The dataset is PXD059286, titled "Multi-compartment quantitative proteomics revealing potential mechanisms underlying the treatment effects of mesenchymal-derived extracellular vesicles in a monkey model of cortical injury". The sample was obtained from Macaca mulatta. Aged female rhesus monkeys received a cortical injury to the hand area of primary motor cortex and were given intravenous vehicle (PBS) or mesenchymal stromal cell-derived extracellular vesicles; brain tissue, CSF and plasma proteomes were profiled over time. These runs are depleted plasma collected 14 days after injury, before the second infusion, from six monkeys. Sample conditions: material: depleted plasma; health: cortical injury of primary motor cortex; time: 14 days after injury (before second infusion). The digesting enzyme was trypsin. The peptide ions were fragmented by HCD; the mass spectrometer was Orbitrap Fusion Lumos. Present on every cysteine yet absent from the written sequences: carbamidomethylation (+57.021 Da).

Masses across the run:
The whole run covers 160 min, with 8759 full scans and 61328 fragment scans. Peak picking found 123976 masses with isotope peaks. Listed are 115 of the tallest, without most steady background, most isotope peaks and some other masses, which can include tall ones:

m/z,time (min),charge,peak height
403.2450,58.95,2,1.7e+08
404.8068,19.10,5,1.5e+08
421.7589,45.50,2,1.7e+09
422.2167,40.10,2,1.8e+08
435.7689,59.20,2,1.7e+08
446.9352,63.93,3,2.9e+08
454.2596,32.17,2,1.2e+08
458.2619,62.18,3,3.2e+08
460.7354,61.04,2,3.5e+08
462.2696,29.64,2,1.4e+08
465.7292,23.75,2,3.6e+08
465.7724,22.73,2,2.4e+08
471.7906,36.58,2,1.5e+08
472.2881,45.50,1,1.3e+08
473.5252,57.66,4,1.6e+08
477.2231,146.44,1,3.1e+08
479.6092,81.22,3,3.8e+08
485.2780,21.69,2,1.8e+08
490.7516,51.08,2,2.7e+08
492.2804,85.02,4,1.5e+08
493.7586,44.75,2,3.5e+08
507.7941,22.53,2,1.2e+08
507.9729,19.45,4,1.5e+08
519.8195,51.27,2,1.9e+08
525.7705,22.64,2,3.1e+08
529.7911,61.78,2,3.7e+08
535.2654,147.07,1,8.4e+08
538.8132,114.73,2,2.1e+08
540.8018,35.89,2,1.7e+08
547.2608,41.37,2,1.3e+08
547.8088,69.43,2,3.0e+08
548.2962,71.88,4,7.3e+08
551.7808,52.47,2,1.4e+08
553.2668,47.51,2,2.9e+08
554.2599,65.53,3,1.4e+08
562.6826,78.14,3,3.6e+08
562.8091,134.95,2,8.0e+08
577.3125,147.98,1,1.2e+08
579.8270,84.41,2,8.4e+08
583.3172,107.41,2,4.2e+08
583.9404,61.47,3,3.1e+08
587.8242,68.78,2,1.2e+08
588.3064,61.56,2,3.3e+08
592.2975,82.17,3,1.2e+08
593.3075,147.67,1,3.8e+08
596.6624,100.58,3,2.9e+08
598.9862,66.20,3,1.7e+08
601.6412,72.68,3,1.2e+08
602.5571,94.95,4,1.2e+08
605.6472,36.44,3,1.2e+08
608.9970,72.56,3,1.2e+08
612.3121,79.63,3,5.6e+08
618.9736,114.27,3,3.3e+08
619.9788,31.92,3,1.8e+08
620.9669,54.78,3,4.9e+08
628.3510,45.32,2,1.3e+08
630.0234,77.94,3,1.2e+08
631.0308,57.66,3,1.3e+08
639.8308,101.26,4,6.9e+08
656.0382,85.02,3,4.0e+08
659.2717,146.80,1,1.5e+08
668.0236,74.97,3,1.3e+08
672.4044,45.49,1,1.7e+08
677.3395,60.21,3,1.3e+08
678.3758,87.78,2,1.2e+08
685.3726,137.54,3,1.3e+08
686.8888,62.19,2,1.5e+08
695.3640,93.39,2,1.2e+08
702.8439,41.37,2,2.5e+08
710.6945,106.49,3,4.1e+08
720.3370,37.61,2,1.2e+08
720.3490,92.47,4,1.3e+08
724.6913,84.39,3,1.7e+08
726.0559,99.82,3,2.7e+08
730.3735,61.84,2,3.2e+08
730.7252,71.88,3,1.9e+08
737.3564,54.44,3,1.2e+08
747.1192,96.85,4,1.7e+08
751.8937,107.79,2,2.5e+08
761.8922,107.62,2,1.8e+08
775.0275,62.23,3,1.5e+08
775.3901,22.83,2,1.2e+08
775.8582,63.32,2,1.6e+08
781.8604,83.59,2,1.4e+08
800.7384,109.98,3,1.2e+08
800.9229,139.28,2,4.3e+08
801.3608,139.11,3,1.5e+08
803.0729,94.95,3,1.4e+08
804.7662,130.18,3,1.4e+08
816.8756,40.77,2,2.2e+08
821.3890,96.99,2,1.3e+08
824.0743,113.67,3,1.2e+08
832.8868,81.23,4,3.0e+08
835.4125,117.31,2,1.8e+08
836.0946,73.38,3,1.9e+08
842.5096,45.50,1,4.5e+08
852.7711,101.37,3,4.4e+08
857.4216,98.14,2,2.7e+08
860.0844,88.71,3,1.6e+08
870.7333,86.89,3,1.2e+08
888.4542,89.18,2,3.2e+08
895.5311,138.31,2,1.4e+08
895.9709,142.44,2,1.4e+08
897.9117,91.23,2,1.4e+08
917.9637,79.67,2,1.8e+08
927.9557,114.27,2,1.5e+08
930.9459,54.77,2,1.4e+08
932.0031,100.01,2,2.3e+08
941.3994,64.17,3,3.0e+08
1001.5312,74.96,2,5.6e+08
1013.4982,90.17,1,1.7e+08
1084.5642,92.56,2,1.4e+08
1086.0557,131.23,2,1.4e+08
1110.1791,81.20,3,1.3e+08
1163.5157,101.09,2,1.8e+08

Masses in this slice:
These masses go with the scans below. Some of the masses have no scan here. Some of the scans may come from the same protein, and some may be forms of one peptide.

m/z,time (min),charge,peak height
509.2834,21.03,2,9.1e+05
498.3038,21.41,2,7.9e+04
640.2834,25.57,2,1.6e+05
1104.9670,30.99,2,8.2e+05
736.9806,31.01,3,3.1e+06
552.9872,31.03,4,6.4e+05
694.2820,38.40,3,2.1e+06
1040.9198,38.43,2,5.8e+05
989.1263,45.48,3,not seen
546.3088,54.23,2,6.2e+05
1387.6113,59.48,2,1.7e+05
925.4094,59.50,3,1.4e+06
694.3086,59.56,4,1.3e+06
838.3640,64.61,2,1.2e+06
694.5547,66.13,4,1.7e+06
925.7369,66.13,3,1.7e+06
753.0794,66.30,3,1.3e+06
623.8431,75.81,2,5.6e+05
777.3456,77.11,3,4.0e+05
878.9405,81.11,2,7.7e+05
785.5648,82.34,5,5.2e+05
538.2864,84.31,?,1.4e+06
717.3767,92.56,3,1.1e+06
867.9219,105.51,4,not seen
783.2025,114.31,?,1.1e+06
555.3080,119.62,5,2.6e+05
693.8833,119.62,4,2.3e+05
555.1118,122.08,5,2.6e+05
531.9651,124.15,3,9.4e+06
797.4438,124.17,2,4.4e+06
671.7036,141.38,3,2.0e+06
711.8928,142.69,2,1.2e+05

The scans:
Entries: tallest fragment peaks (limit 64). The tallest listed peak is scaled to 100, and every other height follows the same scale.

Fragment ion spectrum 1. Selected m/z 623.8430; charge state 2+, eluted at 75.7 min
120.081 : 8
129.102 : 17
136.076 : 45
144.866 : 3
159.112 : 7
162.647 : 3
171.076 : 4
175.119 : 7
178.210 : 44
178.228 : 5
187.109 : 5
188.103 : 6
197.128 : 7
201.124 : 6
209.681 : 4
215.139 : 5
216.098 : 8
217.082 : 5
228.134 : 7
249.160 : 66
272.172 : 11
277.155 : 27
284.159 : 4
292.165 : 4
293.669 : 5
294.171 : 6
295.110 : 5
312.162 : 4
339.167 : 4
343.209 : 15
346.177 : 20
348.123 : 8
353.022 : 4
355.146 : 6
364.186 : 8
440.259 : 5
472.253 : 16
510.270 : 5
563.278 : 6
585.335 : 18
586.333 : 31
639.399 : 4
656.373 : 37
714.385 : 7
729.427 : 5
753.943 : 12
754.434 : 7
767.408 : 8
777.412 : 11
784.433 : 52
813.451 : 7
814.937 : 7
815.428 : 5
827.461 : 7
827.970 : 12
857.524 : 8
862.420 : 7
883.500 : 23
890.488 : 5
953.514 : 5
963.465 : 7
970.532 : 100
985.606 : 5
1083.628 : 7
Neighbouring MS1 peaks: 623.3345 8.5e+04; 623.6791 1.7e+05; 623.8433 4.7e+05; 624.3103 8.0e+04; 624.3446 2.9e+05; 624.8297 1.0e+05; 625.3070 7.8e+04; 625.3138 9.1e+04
Candidate: YLSVQALEAPR
ID confidence: almost certain
Protein: Vascular endothelial growth factor receptor 3 (FLT4, F6YJD2)
What each peak is: imm Y = 136.076 | int SV-CO = 159.112 | y1 = 175.119 | int SV = 187.109 | int LS = 201.124 | int VQ = 228.134 | a2 = 249.160 | y2 = 272.172 | b2 = 277.155 | y3 = 343.209 | b3-H2O = 346.177 | b3 = 364.186 | y4 = 472.253 | y5 = 585.335 | y6 = 656.373 | y7-NH3 = 767.408 | y7 = 784.433 | y8 = 883.500 | y9-NH3 = 953.514 | y9 = 970.532

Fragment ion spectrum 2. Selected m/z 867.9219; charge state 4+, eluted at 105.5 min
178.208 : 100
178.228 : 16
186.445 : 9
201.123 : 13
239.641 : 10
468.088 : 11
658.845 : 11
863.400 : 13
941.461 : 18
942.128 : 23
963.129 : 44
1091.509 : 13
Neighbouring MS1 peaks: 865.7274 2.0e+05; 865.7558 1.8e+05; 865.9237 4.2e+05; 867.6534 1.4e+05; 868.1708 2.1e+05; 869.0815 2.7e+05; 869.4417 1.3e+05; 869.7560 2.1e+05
Candidate: unassigned

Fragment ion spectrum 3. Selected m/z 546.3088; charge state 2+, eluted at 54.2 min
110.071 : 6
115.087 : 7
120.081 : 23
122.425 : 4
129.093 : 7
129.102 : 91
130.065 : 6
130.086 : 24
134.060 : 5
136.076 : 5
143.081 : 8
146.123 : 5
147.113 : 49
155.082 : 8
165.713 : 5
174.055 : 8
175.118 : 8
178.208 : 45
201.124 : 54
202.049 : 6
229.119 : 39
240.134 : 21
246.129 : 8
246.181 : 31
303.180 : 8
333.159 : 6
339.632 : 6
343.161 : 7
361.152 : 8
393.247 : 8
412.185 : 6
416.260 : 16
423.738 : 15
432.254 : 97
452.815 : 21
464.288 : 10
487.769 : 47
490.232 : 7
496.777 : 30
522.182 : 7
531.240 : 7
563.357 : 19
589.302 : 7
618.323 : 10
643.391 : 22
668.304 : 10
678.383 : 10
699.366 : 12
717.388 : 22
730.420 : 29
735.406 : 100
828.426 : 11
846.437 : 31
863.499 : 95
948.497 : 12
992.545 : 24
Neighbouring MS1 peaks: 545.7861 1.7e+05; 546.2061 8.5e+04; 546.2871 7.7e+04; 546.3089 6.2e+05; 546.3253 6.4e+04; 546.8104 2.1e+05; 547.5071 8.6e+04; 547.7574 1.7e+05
Candidate: KDIDQVFVK
ID confidence: more likely than not
Protein: DNA-binding protein SMUBP-2 (IGHMBP2, H9Z8J2), if the peptide is right
What each peak is: imm F = 120.081 | y1-H2O = 129.102 | y1-NH3 = 130.086 | y1 = 147.113 | y2 = 246.181 | int DQV = 343.161 | y3 = 393.247 | int DQVF = 490.232 | b6 = 699.366 | y6-H2O = 717.388 | y6 = 735.406 | b7-H2O = 828.426 | b7 = 846.437

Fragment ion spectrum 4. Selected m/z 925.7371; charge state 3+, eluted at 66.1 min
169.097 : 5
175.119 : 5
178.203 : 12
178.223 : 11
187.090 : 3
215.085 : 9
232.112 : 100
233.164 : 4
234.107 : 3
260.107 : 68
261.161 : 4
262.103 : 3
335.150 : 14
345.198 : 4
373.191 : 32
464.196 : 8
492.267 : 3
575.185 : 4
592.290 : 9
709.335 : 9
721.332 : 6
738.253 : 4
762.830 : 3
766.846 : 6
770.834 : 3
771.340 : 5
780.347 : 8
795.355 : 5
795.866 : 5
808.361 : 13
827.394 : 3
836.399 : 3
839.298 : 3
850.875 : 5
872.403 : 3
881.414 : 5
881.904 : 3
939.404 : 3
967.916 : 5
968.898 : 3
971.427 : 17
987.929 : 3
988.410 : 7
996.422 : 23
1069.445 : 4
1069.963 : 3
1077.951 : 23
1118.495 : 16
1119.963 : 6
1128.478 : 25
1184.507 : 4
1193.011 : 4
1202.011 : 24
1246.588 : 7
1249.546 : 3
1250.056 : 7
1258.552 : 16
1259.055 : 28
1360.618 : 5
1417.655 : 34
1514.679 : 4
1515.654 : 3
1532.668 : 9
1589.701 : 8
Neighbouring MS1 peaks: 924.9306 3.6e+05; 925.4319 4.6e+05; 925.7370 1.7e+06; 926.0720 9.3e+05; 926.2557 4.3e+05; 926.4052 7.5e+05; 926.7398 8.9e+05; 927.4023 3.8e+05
Candidate: CVLFTYGGCQGN[Deamidated]GNKFYSEKECR
ID confidence: almost certain
Protein: Protein AMBP (EGK_07399, G7NG46)
What each peak is: y1 = 175.119 | a2 = 232.112 | int LF-CO = 233.164 | b2 = 260.107 | int LF = 261.161 | y2 = 335.150 | a3 = 345.198 | b3 = 373.191 | y3 = 464.196 | y4 = 592.290 | y11^2+ = 709.335 | y5 = 721.332 | y12^2+ = 766.846 | y13^2+ = 795.355 | y6 = 808.361 | y14-NH3^2+ = 850.875 | y15^2+ = 939.404 | y16^2+ = 967.916 | y7 = 971.427 | y17^2+ = 996.422 | y18-NH3^2+ = 1069.445 | y18^2+ = 1077.951 | y8 = 1118.495 | y19-NH3^2+ = 1119.963 | y19^2+ = 1128.478 | y20-H2O^2+ = 1193.011 | y20^2+ = 1202.011 | y9 = 1246.588 | y21-H2O^2+ = 1249.546 | y21-NH3^2+ = 1250.056 | y21^2+ = 1258.552 | y21^2+ 13C = 1259.055 | y10 = 1360.618 | y11 = 1417.655 | y12-H2O = 1514.679 | y12-NH3 = 1515.654 | y12 = 1532.668 | y13 = 1589.701

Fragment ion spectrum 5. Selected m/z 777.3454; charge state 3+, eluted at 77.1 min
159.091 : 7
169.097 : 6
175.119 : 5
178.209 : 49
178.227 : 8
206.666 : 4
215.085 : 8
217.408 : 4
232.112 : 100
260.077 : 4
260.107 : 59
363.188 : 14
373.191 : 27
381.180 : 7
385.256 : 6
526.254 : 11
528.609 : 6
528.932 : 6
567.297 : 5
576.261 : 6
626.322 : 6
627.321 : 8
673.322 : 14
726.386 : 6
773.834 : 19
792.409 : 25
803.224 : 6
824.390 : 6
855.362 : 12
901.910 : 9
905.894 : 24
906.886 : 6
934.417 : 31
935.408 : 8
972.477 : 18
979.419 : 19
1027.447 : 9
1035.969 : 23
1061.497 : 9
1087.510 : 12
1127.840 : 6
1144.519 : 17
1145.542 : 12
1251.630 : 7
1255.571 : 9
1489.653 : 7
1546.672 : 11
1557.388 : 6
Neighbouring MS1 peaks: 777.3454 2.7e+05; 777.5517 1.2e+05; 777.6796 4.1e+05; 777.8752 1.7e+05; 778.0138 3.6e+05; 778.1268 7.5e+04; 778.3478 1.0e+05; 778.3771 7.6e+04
Compared with scan 4, the neutral mass is about 445.18 Da lighter. Shared peaks include that scan's b2 and b3. Shifted by that mass: scan 4's y6 to 363.188 (y3 here), y7 to 526.254 (y4 here), y8 to 673.322 (y5 here), y11 to 972.477 (y8 here), y12 to 1087.510 (y9 here).
Candidate: CVLFTYGGCQGN[Deamidated]GNKFYSEK
ID confidence: almost certain
Protein: Protein AMBP (EGK_07399, G7NG46)
What each peak is: a2 = 232.112 | b2 = 260.107 | y3 = 363.188 | b3 = 373.191 | y4 = 526.254 | y5 = 673.322 | y14^2+ = 773.834 | y15^2+ = 855.362 | y16^2+ = 905.894 | y8 = 972.477 | y17^2+ = 979.419 | y18-NH3^2+ = 1027.447 | y18^2+ = 1035.969 | y9 = 1087.510 | y10 = 1144.519 | y11-NH3 = 1255.571 | y13 = 1489.653 | y14 = 1546.672

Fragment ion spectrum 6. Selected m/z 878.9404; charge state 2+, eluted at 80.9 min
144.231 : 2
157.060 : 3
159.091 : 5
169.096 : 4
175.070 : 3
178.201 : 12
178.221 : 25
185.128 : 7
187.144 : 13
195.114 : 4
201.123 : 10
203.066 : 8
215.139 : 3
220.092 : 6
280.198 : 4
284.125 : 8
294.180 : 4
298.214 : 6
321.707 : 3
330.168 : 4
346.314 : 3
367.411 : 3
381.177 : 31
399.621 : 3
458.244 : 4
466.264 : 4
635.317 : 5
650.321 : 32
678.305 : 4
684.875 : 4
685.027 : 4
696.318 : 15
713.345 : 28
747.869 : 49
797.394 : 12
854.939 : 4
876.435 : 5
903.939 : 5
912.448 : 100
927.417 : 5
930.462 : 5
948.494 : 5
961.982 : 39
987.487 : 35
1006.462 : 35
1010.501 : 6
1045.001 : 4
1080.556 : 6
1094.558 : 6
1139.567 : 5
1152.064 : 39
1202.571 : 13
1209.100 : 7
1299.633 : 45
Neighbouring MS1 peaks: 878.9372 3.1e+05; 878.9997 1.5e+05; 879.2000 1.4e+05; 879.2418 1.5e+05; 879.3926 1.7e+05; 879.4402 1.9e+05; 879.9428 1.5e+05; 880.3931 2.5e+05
Candidate: LALCPPVPASCSEVTR
ID confidence: highly likely
Protein: Insulin-like growth factor-binding protein 1 (IGFBP1, A0A1D5QTL3)
What each peak is: b2 = 185.128 | b3-H2O = 280.198 | int PPV = 294.180 | b3 = 298.214 | int EVT = 330.168 | b4 = 458.244 | y12^2+ = 650.321 | y9 = 1006.462 | y11 = 1202.571 | y12 = 1299.633

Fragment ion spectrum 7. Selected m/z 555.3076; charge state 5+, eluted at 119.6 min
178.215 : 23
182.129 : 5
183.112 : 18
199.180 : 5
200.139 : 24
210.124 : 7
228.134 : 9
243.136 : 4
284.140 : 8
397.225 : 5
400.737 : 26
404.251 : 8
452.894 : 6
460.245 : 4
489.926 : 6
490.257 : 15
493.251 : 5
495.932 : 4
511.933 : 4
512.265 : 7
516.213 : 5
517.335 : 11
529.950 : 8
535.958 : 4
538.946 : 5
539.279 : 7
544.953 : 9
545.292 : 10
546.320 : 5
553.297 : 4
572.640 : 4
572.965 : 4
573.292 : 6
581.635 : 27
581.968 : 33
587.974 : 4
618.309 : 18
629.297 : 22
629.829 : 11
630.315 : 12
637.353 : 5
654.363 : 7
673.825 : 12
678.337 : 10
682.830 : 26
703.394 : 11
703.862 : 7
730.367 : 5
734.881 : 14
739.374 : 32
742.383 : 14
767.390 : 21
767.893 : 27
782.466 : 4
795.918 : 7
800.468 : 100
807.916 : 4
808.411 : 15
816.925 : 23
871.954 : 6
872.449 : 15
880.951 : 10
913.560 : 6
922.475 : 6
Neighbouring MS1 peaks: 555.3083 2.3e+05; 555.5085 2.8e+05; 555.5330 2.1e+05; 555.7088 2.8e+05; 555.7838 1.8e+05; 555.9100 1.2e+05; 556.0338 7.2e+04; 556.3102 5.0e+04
Candidate: QVPAHARDFHVNLFQVLPWLKEK
ID confidence: highly likely
Protein: Complement C2 (C2, F6YJW2)
What each peak is: a2 = 200.139 | b2-H2O = 210.124 | b2 = 228.134 | int PW = 284.140 | int LPW = 397.225 | y6^2+ = 400.737 | y3 = 404.251 | b13^3+ = 495.932 | y4 = 517.335 | b14^3+ = 544.953 | b14^3+ 13C = 545.292 | b11^2+ = 629.829 | int PWLKE = 654.363 | b12-NH3^2+ = 678.337 | b13-NH3^2+ = 734.881 | y6-H2O = 782.466 | y6 = 800.468 | b14-H2O^2+ = 807.916 | b14-NH3^2+ = 808.411 | b14^2+ = 816.925 | b15-H2O^2+ = 871.954 | b15-NH3^2+ = 872.449 | b15^2+ = 880.951 | y7 = 913.560

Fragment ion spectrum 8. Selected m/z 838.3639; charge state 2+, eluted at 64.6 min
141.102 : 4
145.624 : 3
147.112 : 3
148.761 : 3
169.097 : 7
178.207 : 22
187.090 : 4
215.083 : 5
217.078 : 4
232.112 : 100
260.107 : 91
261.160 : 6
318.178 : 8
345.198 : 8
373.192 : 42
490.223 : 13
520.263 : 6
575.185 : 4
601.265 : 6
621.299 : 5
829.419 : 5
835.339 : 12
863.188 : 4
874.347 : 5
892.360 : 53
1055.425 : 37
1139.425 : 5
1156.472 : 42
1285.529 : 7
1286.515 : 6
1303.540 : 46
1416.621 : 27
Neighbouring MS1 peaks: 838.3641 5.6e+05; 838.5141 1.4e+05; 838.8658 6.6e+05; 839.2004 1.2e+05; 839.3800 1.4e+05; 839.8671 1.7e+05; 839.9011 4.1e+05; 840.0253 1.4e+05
Relative to scan 5, the neutral mass is about 654.30 Da lighter. Shared peaks include that scan's b2 and b3. Shifted by that mass: that scan's y8 to 318.178 (y3 here), y10 to 490.223 (y5 here), y13 to 835.339 (y8 here), y14 to 892.360 (y9 here).
Candidate: CVLFTYGGCQGN[Deamidated]GNK
ID confidence: highly likely
Protein: Protein AMBP (EGK_07399, G7NG46)
What each peak is: y1 = 147.112 | a2 = 232.112 | b2 = 260.107 | int LF = 261.160 | y3 = 318.178 | a3 = 345.198 | b3 = 373.192 | y5 = 490.223 | b4 = 520.263 | y6-NH3 = 601.265 | y8 = 835.339 | y9 = 892.360 | y10 = 1055.425 | y11 = 1156.472 | y12-H2O = 1285.529 | y12-NH3 = 1286.515 | y12 = 1303.540 | y13 = 1416.621

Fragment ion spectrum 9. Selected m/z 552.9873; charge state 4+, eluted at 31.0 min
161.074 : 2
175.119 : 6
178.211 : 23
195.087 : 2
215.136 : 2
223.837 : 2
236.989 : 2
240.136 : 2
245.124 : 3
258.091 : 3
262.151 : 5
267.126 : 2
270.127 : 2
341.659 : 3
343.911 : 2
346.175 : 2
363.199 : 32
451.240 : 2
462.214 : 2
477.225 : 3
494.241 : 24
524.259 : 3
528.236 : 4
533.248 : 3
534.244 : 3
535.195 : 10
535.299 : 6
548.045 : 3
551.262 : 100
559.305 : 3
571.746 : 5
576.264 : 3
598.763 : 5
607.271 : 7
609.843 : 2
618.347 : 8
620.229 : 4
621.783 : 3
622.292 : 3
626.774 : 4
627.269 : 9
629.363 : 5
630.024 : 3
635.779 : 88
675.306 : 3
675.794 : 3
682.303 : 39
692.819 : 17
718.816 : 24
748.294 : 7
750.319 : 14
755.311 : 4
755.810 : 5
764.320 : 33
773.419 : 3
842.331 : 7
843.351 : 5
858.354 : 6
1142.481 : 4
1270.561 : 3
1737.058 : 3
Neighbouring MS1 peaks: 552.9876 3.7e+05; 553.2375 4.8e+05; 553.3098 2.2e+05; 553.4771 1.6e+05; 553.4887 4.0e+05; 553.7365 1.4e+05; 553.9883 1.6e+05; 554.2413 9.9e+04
Candidate: KEDSCQLGHSAGPCMGMTSR
ID confidence: almost certain
Protein: Protein AMBP (EGK_07399, G7NG46)
What each peak is: y1 = 175.119 | int GH = 195.087 | b2-H2O = 240.136 | y2-NH3 = 245.124 | int PC = 258.091 | y2 = 262.151 | y5-H2O^2+ = 267.126 | y6^2+ = 341.659 | y3-NH3 = 346.175 | y3 = 363.199 | y4 = 494.241 | b9^2+ = 528.236 | y5-H2O = 533.248 | y5-NH3 = 534.244 | y5 = 551.262 | b10^2+ = 571.746 | b11-NH3^2+ = 598.763 | b11^2+ = 607.271 | b5 = 620.229 | b12-H2O^2+ = 626.774 | b12-NH3^2+ = 627.269 | b12^2+ = 635.779 | b13-H2O^2+ = 675.306 | b13-NH3^2+ = 675.794 | y6 = 682.303 | b6 = 748.294 | b14-H2O^2+ = 755.311 | b14-NH3^2+ = 755.810 | b14^2+ = 764.320 | y7 = 842.331 | b16^2+ = 858.354 | b10 = 1142.481 | b12 = 1270.561

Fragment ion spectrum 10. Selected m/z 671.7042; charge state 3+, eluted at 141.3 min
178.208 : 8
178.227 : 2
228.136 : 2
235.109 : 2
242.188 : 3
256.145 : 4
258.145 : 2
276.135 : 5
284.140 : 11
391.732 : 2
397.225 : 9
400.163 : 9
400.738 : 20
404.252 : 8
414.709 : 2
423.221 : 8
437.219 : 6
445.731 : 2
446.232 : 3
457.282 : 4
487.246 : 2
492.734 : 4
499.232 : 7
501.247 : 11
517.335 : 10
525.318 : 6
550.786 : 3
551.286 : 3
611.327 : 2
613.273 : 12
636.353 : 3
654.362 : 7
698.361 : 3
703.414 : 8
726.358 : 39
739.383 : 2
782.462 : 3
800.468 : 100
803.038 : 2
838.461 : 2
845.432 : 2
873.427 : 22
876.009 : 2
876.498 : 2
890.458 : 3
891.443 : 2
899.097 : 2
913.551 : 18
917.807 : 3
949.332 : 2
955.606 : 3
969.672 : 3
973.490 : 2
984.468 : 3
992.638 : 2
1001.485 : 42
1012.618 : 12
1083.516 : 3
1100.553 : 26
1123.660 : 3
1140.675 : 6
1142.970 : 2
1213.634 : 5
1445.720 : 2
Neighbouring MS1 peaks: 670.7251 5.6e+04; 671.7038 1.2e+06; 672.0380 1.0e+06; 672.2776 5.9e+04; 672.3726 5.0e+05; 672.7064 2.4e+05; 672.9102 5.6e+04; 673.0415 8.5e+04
Relative to scan 7, this peptide measures about 759.41 Da lighter. Shared peaks include scan 7's y3, y4, y6, y6^2+ and y7. Shifted by that mass, divided by the ion's charge: scan 7's b14^2+ to 437.219 (b7^2+ here), b15^2+ to 501.247 (b8^2+ here).
Candidate: DFHVNLFQVLPWLKEK
ID confidence: almost certain
Protein: Complement C2 (C2, F6YJW2)
What each peak is: int NL = 228.136 | a2 = 235.109 | int LK = 242.188 | int PW-CO = 256.145 | y2-H2O = 258.145 | int FQ = 276.135 | int PW = 284.140 | y6-H2O^2+ = 391.732 | int LPW = 397.225 | b3 = 400.163 | y6^2+ = 400.738 | y3 = 404.252 | b7^2+ = 437.219 | y7^2+ = 457.282 | b8-NH3^2+ = 492.734 | b4 = 499.232 | b8^2+ = 501.247 | y4 = 517.335 | int PWLK = 525.318 | b9^2+ = 550.786 | b9^2+ 13C = 551.286 | b5 = 613.273 | int PWLKE = 654.362 | a6 = 698.361 | y5 = 703.414 | b6 = 726.358 | y6-H2O = 782.462 | y6 = 800.468 | a7 = 845.432 | b7 = 873.427 | y14^2+ = 876.009 | y7 = 913.551 | a8 = 973.490 | b8-NH3 = 984.468 | b8 = 1001.485 | y8 = 1012.618 | b9-NH3 = 1083.516 | b9 = 1100.553 | y9-NH3 = 1123.660 | y9 = 1140.675 | b10 = 1213.634

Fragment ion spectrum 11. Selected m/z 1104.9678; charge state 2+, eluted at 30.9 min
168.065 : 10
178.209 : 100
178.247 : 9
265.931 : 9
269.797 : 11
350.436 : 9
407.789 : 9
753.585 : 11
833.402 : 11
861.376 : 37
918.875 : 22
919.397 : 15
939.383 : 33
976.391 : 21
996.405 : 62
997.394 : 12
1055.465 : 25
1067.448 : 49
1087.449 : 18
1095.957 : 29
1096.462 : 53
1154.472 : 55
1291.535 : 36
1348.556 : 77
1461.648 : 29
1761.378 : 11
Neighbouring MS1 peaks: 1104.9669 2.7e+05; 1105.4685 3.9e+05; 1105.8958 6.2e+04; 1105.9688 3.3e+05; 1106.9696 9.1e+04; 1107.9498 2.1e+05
Candidate: KEDSCQLGHSAGPCMGMTSR
ID confidence: highly likely
Protein: Protein AMBP (EGK_07399, G7NG46)
What each peak is: b7 = 861.376 | y17^2+ = 918.875 | y8 = 939.383 | y18^2+ = 976.391 | y9 = 996.405 | b9 = 1055.465 | y10 = 1067.448 | prec-H2O^2+ = 1095.957 | prec-NH3^2+ = 1096.462 | y11 = 1154.472 | y12 = 1291.535 | y13 = 1348.556 | y14 = 1461.648

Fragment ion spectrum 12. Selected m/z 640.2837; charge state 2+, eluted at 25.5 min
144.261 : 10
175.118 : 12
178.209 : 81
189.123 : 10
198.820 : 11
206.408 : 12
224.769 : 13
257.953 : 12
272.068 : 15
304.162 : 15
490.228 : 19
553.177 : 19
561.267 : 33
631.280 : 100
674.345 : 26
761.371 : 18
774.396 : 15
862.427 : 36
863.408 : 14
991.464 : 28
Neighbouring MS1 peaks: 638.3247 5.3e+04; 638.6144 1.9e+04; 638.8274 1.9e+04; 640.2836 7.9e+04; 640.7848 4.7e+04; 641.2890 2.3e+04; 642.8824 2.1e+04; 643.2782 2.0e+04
Candidate: QCETSLAGEER
ID confidence: almost certain
Protein: Insulin-like growth factor-binding protein 1 (IGFBP1, A0A1D5QTL3)
What each peak is: y1 = 175.118 | b2-NH3 = 272.068 | y2 = 304.162 | y4 = 490.228 | y5 = 561.267 | prec-H2O^2+ = 631.280 | y6 = 674.345 | y7 = 761.371 | y8 = 862.427 | y9 = 991.464

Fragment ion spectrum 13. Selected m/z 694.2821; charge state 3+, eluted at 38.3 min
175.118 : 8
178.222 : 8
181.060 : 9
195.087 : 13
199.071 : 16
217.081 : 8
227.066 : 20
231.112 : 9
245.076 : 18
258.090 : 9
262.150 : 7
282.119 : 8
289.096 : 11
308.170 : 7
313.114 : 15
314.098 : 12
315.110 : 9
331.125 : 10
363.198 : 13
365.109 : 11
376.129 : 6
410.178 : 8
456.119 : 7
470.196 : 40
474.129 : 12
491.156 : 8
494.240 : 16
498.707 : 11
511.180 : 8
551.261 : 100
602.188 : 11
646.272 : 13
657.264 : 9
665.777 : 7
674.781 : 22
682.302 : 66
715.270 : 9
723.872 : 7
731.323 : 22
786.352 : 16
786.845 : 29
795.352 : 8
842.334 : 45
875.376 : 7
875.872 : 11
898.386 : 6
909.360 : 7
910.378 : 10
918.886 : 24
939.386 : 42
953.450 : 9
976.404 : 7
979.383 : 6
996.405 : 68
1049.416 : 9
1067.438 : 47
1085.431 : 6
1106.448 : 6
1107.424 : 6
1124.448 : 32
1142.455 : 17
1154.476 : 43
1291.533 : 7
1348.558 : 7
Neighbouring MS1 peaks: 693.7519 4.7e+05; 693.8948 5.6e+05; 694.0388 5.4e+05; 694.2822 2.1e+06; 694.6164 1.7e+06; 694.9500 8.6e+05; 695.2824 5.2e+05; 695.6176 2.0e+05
Against scan 9, the neutral mass is about 128.10 Da lighter. The peaks in common include scan 9's y1, y2, y3, y4, y5, y6 and y7. Moved by the same mass: that scan's b12 to 1142.455 (b11 here).
Candidate: EDSCQLGHSAGPCMGMTSR
ID confidence: almost certain
Protein: Protein AMBP (EGK_07399, G7NG46)
What each peak is: y1 = 175.118 | int GH = 195.087 | a2 = 217.081 | b2-H2O = 227.066 | b2 = 245.076 | int PC = 258.090 | y2 = 262.150 | int GHS = 282.119 | int CQ = 289.096 | int LGH = 308.170 | b3-H2O = 314.098 | int GPC = 315.110 | y3 = 363.198 | int SCQ = 376.129 | y8^2+ = 470.196 | b4-H2O = 474.129 | int DSCQ = 491.156 | y4 = 494.240 | y9^2+ = 498.707 | y5 = 551.261 | b5-H2O = 602.188 | y12^2+ = 646.272 | y13-H2O^2+ = 665.777 | y13^2+ = 674.781 | y6 = 682.302 | b6-H2O = 715.270 | y14^2+ = 731.323 | y15-H2O^2+ = 786.352 | y15-NH3^2+ = 786.845 | y15^2+ = 795.352 | y7 = 842.334 | y16^2+ = 875.376 | y16^2+ 13C = 875.872 | b8-H2O = 909.360 | y17-NH3^2+ = 910.378 | y17^2+ = 918.886 | y8 = 939.386 | y18^2+ = 976.404 | y9-NH3 = 979.383 | y9 = 996.405 | y10 = 1067.438 | b10 = 1085.431 | b11-H2O = 1124.448 | b11 = 1142.455 | y11 = 1154.476 | y12 = 1291.533 | y13 = 1348.558

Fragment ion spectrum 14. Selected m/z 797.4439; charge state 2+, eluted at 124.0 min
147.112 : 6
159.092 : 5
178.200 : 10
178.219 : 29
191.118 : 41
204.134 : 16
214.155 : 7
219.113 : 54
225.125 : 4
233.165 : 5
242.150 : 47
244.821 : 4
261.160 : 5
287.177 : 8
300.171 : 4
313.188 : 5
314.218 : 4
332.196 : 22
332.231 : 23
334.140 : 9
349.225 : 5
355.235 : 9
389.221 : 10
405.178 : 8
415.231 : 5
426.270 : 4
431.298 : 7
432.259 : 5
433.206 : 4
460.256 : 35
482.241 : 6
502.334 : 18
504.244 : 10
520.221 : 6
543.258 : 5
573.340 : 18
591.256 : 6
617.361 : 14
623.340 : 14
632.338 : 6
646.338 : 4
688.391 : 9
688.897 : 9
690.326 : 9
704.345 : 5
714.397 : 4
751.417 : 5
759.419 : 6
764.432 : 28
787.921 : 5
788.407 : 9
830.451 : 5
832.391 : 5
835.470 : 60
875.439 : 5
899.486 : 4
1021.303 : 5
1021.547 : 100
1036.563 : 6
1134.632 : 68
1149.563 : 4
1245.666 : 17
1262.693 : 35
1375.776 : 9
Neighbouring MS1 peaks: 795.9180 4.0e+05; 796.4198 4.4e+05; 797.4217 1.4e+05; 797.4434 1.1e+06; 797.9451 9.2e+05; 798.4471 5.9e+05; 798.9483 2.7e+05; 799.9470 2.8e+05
Candidate: AFIQLWAFDAVKGK
ID confidence: almost certain
Protein: Protein AMBP (EGK_07399, G7NG46)
What each peak is: y1 = 147.112 | imm W = 159.092 | a2 = 191.118 | y2 = 204.134 | int IQ-CO = 214.155 | b2 = 219.113 | int FI-CO = 233.165 | int IQ = 242.150 | int FI = 261.160 | int LW = 300.171 | y3-H2O = 314.218 | b3 = 332.196 | y3 = 332.231 | int AFD = 334.140 | int IQL = 355.235 | int FIQ = 389.221 | int AFDA = 405.178 | y4 = 431.298 | a4 = 432.259 | int FDAV = 433.206 | b4 = 460.256 | y5 = 502.334 | int WAFD = 520.221 | b5 = 573.340 | y6 = 617.361 | y11-NH3^2+ = 623.340 | y12^2+ = 688.391 | y12^2+ 13C = 688.897 | b6 = 759.419 | y7 = 764.432 | b7 = 830.451 | y8 = 835.470 | y9 = 1021.547 | y10 = 1134.632 | y11-NH3 = 1245.666 | y11 = 1262.693 | y12 = 1375.776

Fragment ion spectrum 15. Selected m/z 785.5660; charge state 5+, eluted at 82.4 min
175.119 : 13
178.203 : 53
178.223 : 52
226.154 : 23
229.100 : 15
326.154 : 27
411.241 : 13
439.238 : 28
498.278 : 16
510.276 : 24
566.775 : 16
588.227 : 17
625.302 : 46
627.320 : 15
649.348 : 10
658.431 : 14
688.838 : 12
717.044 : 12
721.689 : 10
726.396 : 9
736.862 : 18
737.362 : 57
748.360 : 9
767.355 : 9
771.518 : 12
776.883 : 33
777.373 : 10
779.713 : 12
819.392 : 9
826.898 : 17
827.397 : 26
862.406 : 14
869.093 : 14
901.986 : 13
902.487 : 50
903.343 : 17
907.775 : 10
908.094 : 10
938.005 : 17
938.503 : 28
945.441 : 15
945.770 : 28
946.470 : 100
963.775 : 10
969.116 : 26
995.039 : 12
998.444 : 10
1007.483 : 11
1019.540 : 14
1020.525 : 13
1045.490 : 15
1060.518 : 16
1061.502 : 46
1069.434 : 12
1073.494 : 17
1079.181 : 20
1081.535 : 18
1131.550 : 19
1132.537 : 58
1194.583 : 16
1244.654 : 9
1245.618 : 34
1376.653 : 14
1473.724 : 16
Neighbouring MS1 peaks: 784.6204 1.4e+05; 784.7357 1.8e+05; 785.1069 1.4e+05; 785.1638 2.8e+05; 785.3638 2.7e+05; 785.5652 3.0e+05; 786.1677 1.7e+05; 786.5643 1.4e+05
Candidate: no confident match

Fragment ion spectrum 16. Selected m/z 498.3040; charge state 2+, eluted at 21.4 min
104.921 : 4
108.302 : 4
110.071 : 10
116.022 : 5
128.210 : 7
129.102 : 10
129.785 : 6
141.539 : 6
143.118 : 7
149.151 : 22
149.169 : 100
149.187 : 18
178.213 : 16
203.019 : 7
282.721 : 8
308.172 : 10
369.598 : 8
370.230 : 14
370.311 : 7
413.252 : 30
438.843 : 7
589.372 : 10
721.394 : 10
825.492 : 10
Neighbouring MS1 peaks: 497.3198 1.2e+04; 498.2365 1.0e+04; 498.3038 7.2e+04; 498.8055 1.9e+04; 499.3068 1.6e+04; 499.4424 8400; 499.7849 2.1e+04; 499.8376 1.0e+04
Candidate: AVHVTNVKK
ID confidence: almost certain
Protein: Insulin-like growth factor-binding protein 1 (IGFBP1, A0A1D5QTL3)
What each peak is: imm H = 110.071 | y1-H2O = 129.102 | a2 = 143.118 | b3 = 308.172 | y7^2+ = 413.252 | y5 = 589.372 | b7 = 721.394 | y7 = 825.492

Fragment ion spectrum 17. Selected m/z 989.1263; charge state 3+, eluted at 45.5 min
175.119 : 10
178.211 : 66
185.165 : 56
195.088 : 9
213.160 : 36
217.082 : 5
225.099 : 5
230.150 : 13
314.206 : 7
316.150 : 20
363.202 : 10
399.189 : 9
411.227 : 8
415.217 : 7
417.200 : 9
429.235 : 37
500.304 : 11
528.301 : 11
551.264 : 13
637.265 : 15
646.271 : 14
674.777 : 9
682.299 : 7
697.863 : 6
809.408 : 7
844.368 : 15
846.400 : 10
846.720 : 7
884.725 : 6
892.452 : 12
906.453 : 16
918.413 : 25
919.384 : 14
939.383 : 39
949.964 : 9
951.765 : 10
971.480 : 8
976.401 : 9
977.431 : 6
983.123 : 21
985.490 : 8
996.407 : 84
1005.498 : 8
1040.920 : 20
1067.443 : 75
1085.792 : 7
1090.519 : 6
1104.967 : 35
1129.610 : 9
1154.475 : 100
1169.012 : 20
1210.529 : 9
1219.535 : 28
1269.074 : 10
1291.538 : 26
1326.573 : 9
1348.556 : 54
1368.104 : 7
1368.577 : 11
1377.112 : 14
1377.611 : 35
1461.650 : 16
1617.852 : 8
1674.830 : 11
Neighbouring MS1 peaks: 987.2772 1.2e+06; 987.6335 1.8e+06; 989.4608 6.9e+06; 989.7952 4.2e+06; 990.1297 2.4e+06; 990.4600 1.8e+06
Relative to scan 11, this peptide measures about 756.44 Da heavier. Recurring here: scan 11's y8, y9, y10, y11, y12, y13, y14 and y18^2+.
Candidate: LVTDVTKKEDSCQLGHSAGPCMGMTSR
ID confidence: almost certain
Protein: Protein AMBP (EGK_07399, G7NG46)
What each peak is: y1 = 175.119 | a2 = 185.165 | int GH = 195.088 | b2 = 213.160 | int TD = 217.082 | int HS = 225.099 | int TK = 230.150 | b3 = 314.206 | int VTD = 316.150 | y3 = 363.202 | b4-H2O = 411.227 | int VTDV = 415.217 | int TDVT = 417.200 | b4 = 429.235 | b5 = 528.301 | y5 = 551.264 | y12-H2O^2+ = 637.265 | y12^2+ = 646.271 | y13^2+ = 674.777 | y6 = 682.299 | b14^2+ = 809.408 | y24^3+ = 884.725 | b16^2+ = 906.453 | y25^3+ = 918.413 | y8 = 939.383 | b17^2+ = 949.964 | y18^2+ = 976.401 | prec-H2O^3+ = 983.123 | b18^2+ = 985.490 | y9 = 996.407 | y19^2+ = 1040.920 | y10 = 1067.443 | y20^2+ = 1104.967 | b10 = 1129.610 | y11 = 1154.475 | y21^2+ = 1169.012 | y22-H2O^2+ = 1210.529 | y22^2+ = 1219.535 | y23^2+ = 1269.074 | y12 = 1291.538 | y24^2+ = 1326.573 | y13 = 1348.556 | y25-H2O^2+ = 1368.104 | y25^2+ = 1377.112 | y25^2+ 13C = 1377.611 | y14 = 1461.650 | b15 = 1674.830

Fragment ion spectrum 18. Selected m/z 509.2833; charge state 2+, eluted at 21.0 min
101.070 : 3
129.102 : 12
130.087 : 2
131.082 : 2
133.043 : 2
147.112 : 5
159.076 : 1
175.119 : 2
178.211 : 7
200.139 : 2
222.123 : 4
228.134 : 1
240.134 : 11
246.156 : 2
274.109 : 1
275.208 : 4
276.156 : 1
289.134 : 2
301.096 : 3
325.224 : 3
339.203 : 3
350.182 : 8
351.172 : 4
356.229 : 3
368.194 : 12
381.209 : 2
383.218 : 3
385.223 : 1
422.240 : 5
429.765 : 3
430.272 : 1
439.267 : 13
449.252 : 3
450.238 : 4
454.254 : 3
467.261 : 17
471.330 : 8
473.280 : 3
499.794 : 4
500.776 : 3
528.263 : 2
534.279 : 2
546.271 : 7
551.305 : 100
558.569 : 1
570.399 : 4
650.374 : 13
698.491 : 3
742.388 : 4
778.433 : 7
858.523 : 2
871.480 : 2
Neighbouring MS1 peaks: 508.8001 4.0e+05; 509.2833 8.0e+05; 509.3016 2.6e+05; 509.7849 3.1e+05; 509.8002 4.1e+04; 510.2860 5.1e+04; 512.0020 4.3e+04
Candidate: [Gln->pyro-Glu]-QKQVPAHAR
ID confidence: almost certain
Protein: Complement C2 (C2, F6YJW2)
What each peak is: imm Q = 101.070 | y1 = 175.119 | int QV-CO = 200.139 | b2-H2O = 222.123 | int QV = 228.134 | b2 = 240.134 | y2 = 246.156 | y5^2+ = 276.156 | b3-H2O = 350.182 | int KQV = 356.229 | b3 = 368.194 | y7-NH3^2+ = 381.209 | y3 = 383.218 | a4 = 439.267 | b4-H2O = 449.252 | b4-NH3 = 450.238 | y4 = 454.254 | b4 = 467.261 | y5-NH3 = 534.279 | y5 = 551.305 | y6 = 650.374 | y7 = 778.433
Another precursor seems to contribute: ASCKVPVKK (2+, m/z 508.80): y1 = 147.112 | b2 = 159.076 | y2 = 275.208 | y4 = 471.330 | b5 = 546.271 | y5 = 570.399 | y6 = 698.491 | b7 = 742.388 | y7 = 858.523

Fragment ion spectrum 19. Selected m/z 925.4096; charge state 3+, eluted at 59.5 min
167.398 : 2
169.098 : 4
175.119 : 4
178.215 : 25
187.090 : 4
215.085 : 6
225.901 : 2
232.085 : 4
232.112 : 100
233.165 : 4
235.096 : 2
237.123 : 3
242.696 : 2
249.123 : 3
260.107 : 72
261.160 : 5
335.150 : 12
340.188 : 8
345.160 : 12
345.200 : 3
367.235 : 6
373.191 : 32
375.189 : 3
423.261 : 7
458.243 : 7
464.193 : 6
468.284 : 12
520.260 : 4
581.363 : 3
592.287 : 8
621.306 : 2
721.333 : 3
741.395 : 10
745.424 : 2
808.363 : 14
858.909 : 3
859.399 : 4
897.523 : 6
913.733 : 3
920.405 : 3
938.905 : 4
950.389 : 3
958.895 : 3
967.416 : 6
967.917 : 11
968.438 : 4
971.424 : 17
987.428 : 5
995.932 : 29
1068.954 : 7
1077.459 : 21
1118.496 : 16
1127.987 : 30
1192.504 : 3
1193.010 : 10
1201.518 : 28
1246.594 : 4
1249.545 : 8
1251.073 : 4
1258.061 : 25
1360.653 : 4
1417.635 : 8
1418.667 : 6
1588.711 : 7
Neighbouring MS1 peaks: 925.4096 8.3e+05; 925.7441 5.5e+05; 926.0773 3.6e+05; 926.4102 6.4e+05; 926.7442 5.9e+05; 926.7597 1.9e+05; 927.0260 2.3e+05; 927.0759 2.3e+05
Relative to scan 4, the neutral mass is about 0.98 Da lighter. Recurring here: scan 4's y2, y3, y4, y5, y6, y7, y8 and y9. Moved by the same mass, divided by the ion's charge: that scan's y13 to 1588.711, y15^2+ to 938.905, y16^2+ to 967.416, y17^2+ to 995.932, y18^2+ to 1077.459.
Candidate: CVLFTYGGCQGNGNKFYSEKECR
ID confidence: almost certain
Protein: Protein AMBP (EGK_07399, G7NG46)
What each peak is: y1 = 175.119 | a2 = 232.112 | int LF-CO = 233.165 | int FT = 249.123 | b2 = 260.107 | int LF = 261.160 | y2 = 335.150 | a3 = 345.200 | b3 = 373.191 | y3 = 464.193 | b4 = 520.260 | y4 = 592.287 | b5 = 621.306 | y5 = 721.333 | y6 = 808.363 | y15^2+ = 938.905 | y16-NH3^2+ = 958.895 | y16^2+ = 967.416 | y16^2+ 13C = 967.917 | y7 = 971.424 | y17^2+ = 995.932 | y18-NH3^2+ = 1068.954 | y18^2+ = 1077.459 | y8 = 1118.496 | y19^2+ = 1127.987 | y20-H2O^2+ = 1192.504 | y20-NH3^2+ = 1193.010 | y20^2+ = 1201.518 | y9 = 1246.594 | y21-NH3^2+ = 1249.545 | y21^2+ = 1258.061 | y13 = 1588.711

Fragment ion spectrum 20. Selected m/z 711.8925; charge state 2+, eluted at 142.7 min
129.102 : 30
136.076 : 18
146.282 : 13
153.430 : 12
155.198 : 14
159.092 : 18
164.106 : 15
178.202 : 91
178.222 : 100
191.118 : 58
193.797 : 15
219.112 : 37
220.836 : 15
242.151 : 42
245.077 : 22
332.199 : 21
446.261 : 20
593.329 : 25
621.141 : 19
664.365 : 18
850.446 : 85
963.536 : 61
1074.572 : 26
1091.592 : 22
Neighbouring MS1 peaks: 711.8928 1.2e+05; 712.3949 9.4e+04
Candidate: none found

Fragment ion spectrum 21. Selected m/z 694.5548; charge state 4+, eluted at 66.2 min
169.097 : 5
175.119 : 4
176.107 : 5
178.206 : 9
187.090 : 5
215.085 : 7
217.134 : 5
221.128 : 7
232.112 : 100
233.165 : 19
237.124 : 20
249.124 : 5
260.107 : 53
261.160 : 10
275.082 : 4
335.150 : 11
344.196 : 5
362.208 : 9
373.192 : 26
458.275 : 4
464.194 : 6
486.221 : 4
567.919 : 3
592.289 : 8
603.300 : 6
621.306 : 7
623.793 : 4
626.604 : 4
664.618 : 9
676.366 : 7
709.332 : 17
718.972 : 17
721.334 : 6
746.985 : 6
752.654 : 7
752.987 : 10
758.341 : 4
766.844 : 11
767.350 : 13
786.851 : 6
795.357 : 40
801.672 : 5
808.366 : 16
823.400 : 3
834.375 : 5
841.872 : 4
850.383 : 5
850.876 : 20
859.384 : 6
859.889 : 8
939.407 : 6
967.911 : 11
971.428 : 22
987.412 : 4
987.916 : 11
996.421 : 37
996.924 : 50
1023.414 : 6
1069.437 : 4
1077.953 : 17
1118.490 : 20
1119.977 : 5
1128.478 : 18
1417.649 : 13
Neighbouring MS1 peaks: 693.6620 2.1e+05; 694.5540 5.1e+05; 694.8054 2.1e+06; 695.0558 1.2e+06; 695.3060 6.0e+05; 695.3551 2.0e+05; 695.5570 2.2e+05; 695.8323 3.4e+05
The same neutral mass as scan 4, at another charge and at about the same time. Shared peaks include scan 4's y11^2+, y12^2+, y13^2+, y15^2+, y16^2+, y17^2+, y18^2+ and y19^2+.
Candidate: CVLFTYGGCQGN[Deamidated]GNKFYSEKECR
ID confidence: almost certain
Protein: Protein AMBP (EGK_07399, G7NG46)
What each peak is: y1 = 175.119 | int FT-CO = 221.128 | a2 = 232.112 | int LF-CO = 233.165 | int FT = 249.124 | b2 = 260.107 | int LF = 261.160 | int GGC = 275.082 | y2 = 335.150 | int LFT-H2O = 344.196 | int LFT = 362.208 | b3 = 373.192 | y3 = 464.194 | y7^2+ = 486.221 | y4 = 592.289 | b5-H2O = 603.300 | b5 = 621.306 | y9^2+ = 623.793 | y15^3+ = 626.604 | y17^3+ = 664.618 | y11^2+ = 709.332 | y18^3+ = 718.972 | y5 = 721.334 | y19^3+ = 752.654 | y19^3+ 13C = 752.987 | y12^2+ = 766.844 | y12^2+ 13C = 767.350 | y13^2+ = 795.357 | y20^3+ = 801.672 | y6 = 808.366 | y14-H2O^2+ = 850.383 | y14-NH3^2+ = 850.876 | y14^2+ = 859.384 | y14^2+ 13C = 859.889 | y15^2+ = 939.407 | y16^2+ = 967.911 | y7 = 971.428 | y17-H2O^2+ = 987.412 | y17-NH3^2+ = 987.916 | y17^2+ = 996.421 | y17^2+ 13C = 996.924 | y18-NH3^2+ = 1069.437 | y18^2+ = 1077.953 | y8 = 1118.490 | y19^2+ = 1128.478 | y11 = 1417.649

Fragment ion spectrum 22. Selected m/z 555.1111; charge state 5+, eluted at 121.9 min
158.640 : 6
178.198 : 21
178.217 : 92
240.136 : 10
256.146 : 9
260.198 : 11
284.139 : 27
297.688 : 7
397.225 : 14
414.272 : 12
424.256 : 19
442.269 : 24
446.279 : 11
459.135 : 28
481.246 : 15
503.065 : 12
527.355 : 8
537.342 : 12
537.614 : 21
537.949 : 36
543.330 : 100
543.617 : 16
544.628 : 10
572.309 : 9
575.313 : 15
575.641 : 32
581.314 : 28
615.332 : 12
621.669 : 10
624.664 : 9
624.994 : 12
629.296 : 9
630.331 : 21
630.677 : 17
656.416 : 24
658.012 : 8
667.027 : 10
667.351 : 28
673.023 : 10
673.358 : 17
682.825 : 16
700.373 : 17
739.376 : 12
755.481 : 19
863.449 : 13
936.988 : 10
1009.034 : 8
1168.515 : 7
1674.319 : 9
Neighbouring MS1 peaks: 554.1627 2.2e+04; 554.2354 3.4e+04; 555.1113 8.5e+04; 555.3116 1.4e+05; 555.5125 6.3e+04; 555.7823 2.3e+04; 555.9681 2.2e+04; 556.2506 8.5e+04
Candidate: QKQVPAHARDFHVNLFQVLPWLK
ID confidence: highly likely
Protein: Complement C2 (C2, F6YJW2)
What each peak is: b2-NH3 = 240.136 | y2 = 260.198 | int LPW = 397.225 | y7^2+ = 442.269 | y3 = 446.279 | y4 = 543.330 | b14^3+ = 543.617 | b15^3+ = 581.314 | b16^3+ = 630.331 | y5 = 656.416 | b17^3+ = 673.023 | b17^3+ 13C = 673.358 | y6 = 755.481 | b17^2+ = 1009.034

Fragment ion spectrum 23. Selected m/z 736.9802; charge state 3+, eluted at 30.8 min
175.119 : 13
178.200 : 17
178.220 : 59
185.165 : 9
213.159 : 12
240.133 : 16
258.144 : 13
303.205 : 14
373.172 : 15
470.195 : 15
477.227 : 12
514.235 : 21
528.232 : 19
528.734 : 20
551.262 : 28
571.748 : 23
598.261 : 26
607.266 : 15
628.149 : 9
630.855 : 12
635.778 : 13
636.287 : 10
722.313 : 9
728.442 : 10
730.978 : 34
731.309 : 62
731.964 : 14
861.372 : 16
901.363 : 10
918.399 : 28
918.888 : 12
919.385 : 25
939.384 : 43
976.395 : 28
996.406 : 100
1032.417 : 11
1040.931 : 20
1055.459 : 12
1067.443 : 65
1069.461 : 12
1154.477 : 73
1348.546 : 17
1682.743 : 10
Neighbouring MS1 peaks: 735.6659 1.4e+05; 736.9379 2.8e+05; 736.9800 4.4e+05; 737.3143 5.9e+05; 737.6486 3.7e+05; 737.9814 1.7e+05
Same neutral mass as scan 9, in a different charge state and at about the same time. The peaks in common include that scan's b9^2+, b10^2+, b11^2+, b12^2+, y1 and y5.
Candidate: KEDSCQLGHSAGPCMGMTSR
ID confidence: almost certain
Protein: Protein AMBP (EGK_07399, G7NG46)
What each peak is: y1 = 175.119 | b2-H2O = 240.133 | b2 = 258.144 | b3 = 373.172 | y8^2+ = 470.195 | b9^2+ = 528.232 | b9^2+ 13C = 528.734 | y5 = 551.262 | b10^2+ = 571.748 | b11-H2O^2+ = 598.261 | b11^2+ = 607.266 | b12^2+ = 635.778 | y14-H2O^2+ = 722.313 | prec-H2O^3+ = 730.978 | prec-H2O^3+ 13C = 731.309 | b7 = 861.372 | b8-NH3 = 901.363 | b8 = 918.399 | y17^2+ = 918.888 | y17^2+ 13C = 919.385 | y8 = 939.384 | y18^2+ = 976.395 | y9 = 996.406 | y19-NH3^2+ = 1032.417 | b9 = 1055.459 | y10 = 1067.443 | y11 = 1154.477 | y13 = 1348.546

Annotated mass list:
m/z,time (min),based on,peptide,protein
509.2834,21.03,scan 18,[Gln->pyro-Glu]-QKQVPAHAR,Complement C2 (F6YJW2)
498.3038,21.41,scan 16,AVHVTNVKK,IGFBP1
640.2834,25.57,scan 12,QCETSLAGEER,IGFBP1
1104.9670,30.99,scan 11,KEDSCQLGHSAGPCMGMTSR,Protein AMBP (G7NG46)
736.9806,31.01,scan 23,KEDSCQLGHSAGPCMGMTSR,Protein AMBP (G7NG46)
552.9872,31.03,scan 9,KEDSCQLGHSAGPCMGMTSR,Protein AMBP (G7NG46)
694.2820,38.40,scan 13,EDSCQLGHSAGPCMGMTSR,Protein AMBP (G7NG46)
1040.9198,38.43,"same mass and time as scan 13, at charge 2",EDSCQLGHSAGPCMGMTSR,Protein AMBP (G7NG46)
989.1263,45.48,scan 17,LVTDVTKKEDSCQLGHSAGPCMGMTSR,Protein AMBP (G7NG46)
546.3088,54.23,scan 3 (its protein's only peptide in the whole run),KDIDQVFVK (uncertain),"IGHMBP2, if the peptide is right (rests on one peptide)"
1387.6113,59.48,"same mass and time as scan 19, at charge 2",CVLFTYGGCQGNGNKFYSEKECR,Protein AMBP (G7NG46)
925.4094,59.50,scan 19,CVLFTYGGCQGNGNKFYSEKECR,Protein AMBP (G7NG46)
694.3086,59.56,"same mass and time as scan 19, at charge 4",CVLFTYGGCQGNGNKFYSEKECR,Protein AMBP (G7NG46)
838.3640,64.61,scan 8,CVLFTYGGCQGN[Deamidated]GNK,Protein AMBP (G7NG46)
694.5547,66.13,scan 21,CVLFTYGGCQGN[Deamidated]GNKFYSEKECR,Protein AMBP (G7NG46)
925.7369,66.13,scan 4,CVLFTYGGCQGN[Deamidated]GNKFYSEKECR,Protein AMBP (G7NG46)
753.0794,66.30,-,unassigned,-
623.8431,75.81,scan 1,YLSVQALEAPR,FLT4
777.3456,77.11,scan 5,CVLFTYGGCQGN[Deamidated]GNKFYSEK,Protein AMBP (G7NG46)
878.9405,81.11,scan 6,LALCPPVPASCSEVTR,IGFBP1
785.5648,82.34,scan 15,unassigned,-
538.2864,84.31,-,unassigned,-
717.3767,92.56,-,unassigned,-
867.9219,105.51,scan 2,unassigned,-
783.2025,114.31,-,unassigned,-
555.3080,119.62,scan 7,QVPAHARDFHVNLFQVLPWLKEK,Complement C2 (F6YJW2)
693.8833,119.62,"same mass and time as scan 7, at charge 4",QVPAHARDFHVNLFQVLPWLKEK,Complement C2 (F6YJW2)
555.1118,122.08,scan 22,QKQVPAHARDFHVNLFQVLPWLK,Complement C2 (F6YJW2)
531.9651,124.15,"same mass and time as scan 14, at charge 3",AFIQLWAFDAVKGK,Protein AMBP (G7NG46)
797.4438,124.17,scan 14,AFIQLWAFDAVKGK,Protein AMBP (G7NG46)
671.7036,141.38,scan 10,DFHVNLFQVLPWLKEK,Complement C2 (F6YJW2)
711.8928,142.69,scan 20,unassigned,-

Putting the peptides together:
- Scans 4, 5, 8, 9, 11, 13, 14, 17, 19, 21 and 23: 7 peptides of Protein AMBP (EGK_07399, G7NG46). These scans cover residues 220-246 and 298-334 of its 352 residues.
- Scans 6, 12 and 16: 3 peptides of Insulin-like growth factor-binding protein 1 (IGFBP1, A0A1D5QTL3). These scans cover residues 60-75, 185-193 and 238-248 of its 281 residues.
- Scans 7, 10, 18 and 22: 4 peptides of Complement C2 (C2, F6YJW2). These scans cover residues 1232-1256 of its 1265 residues.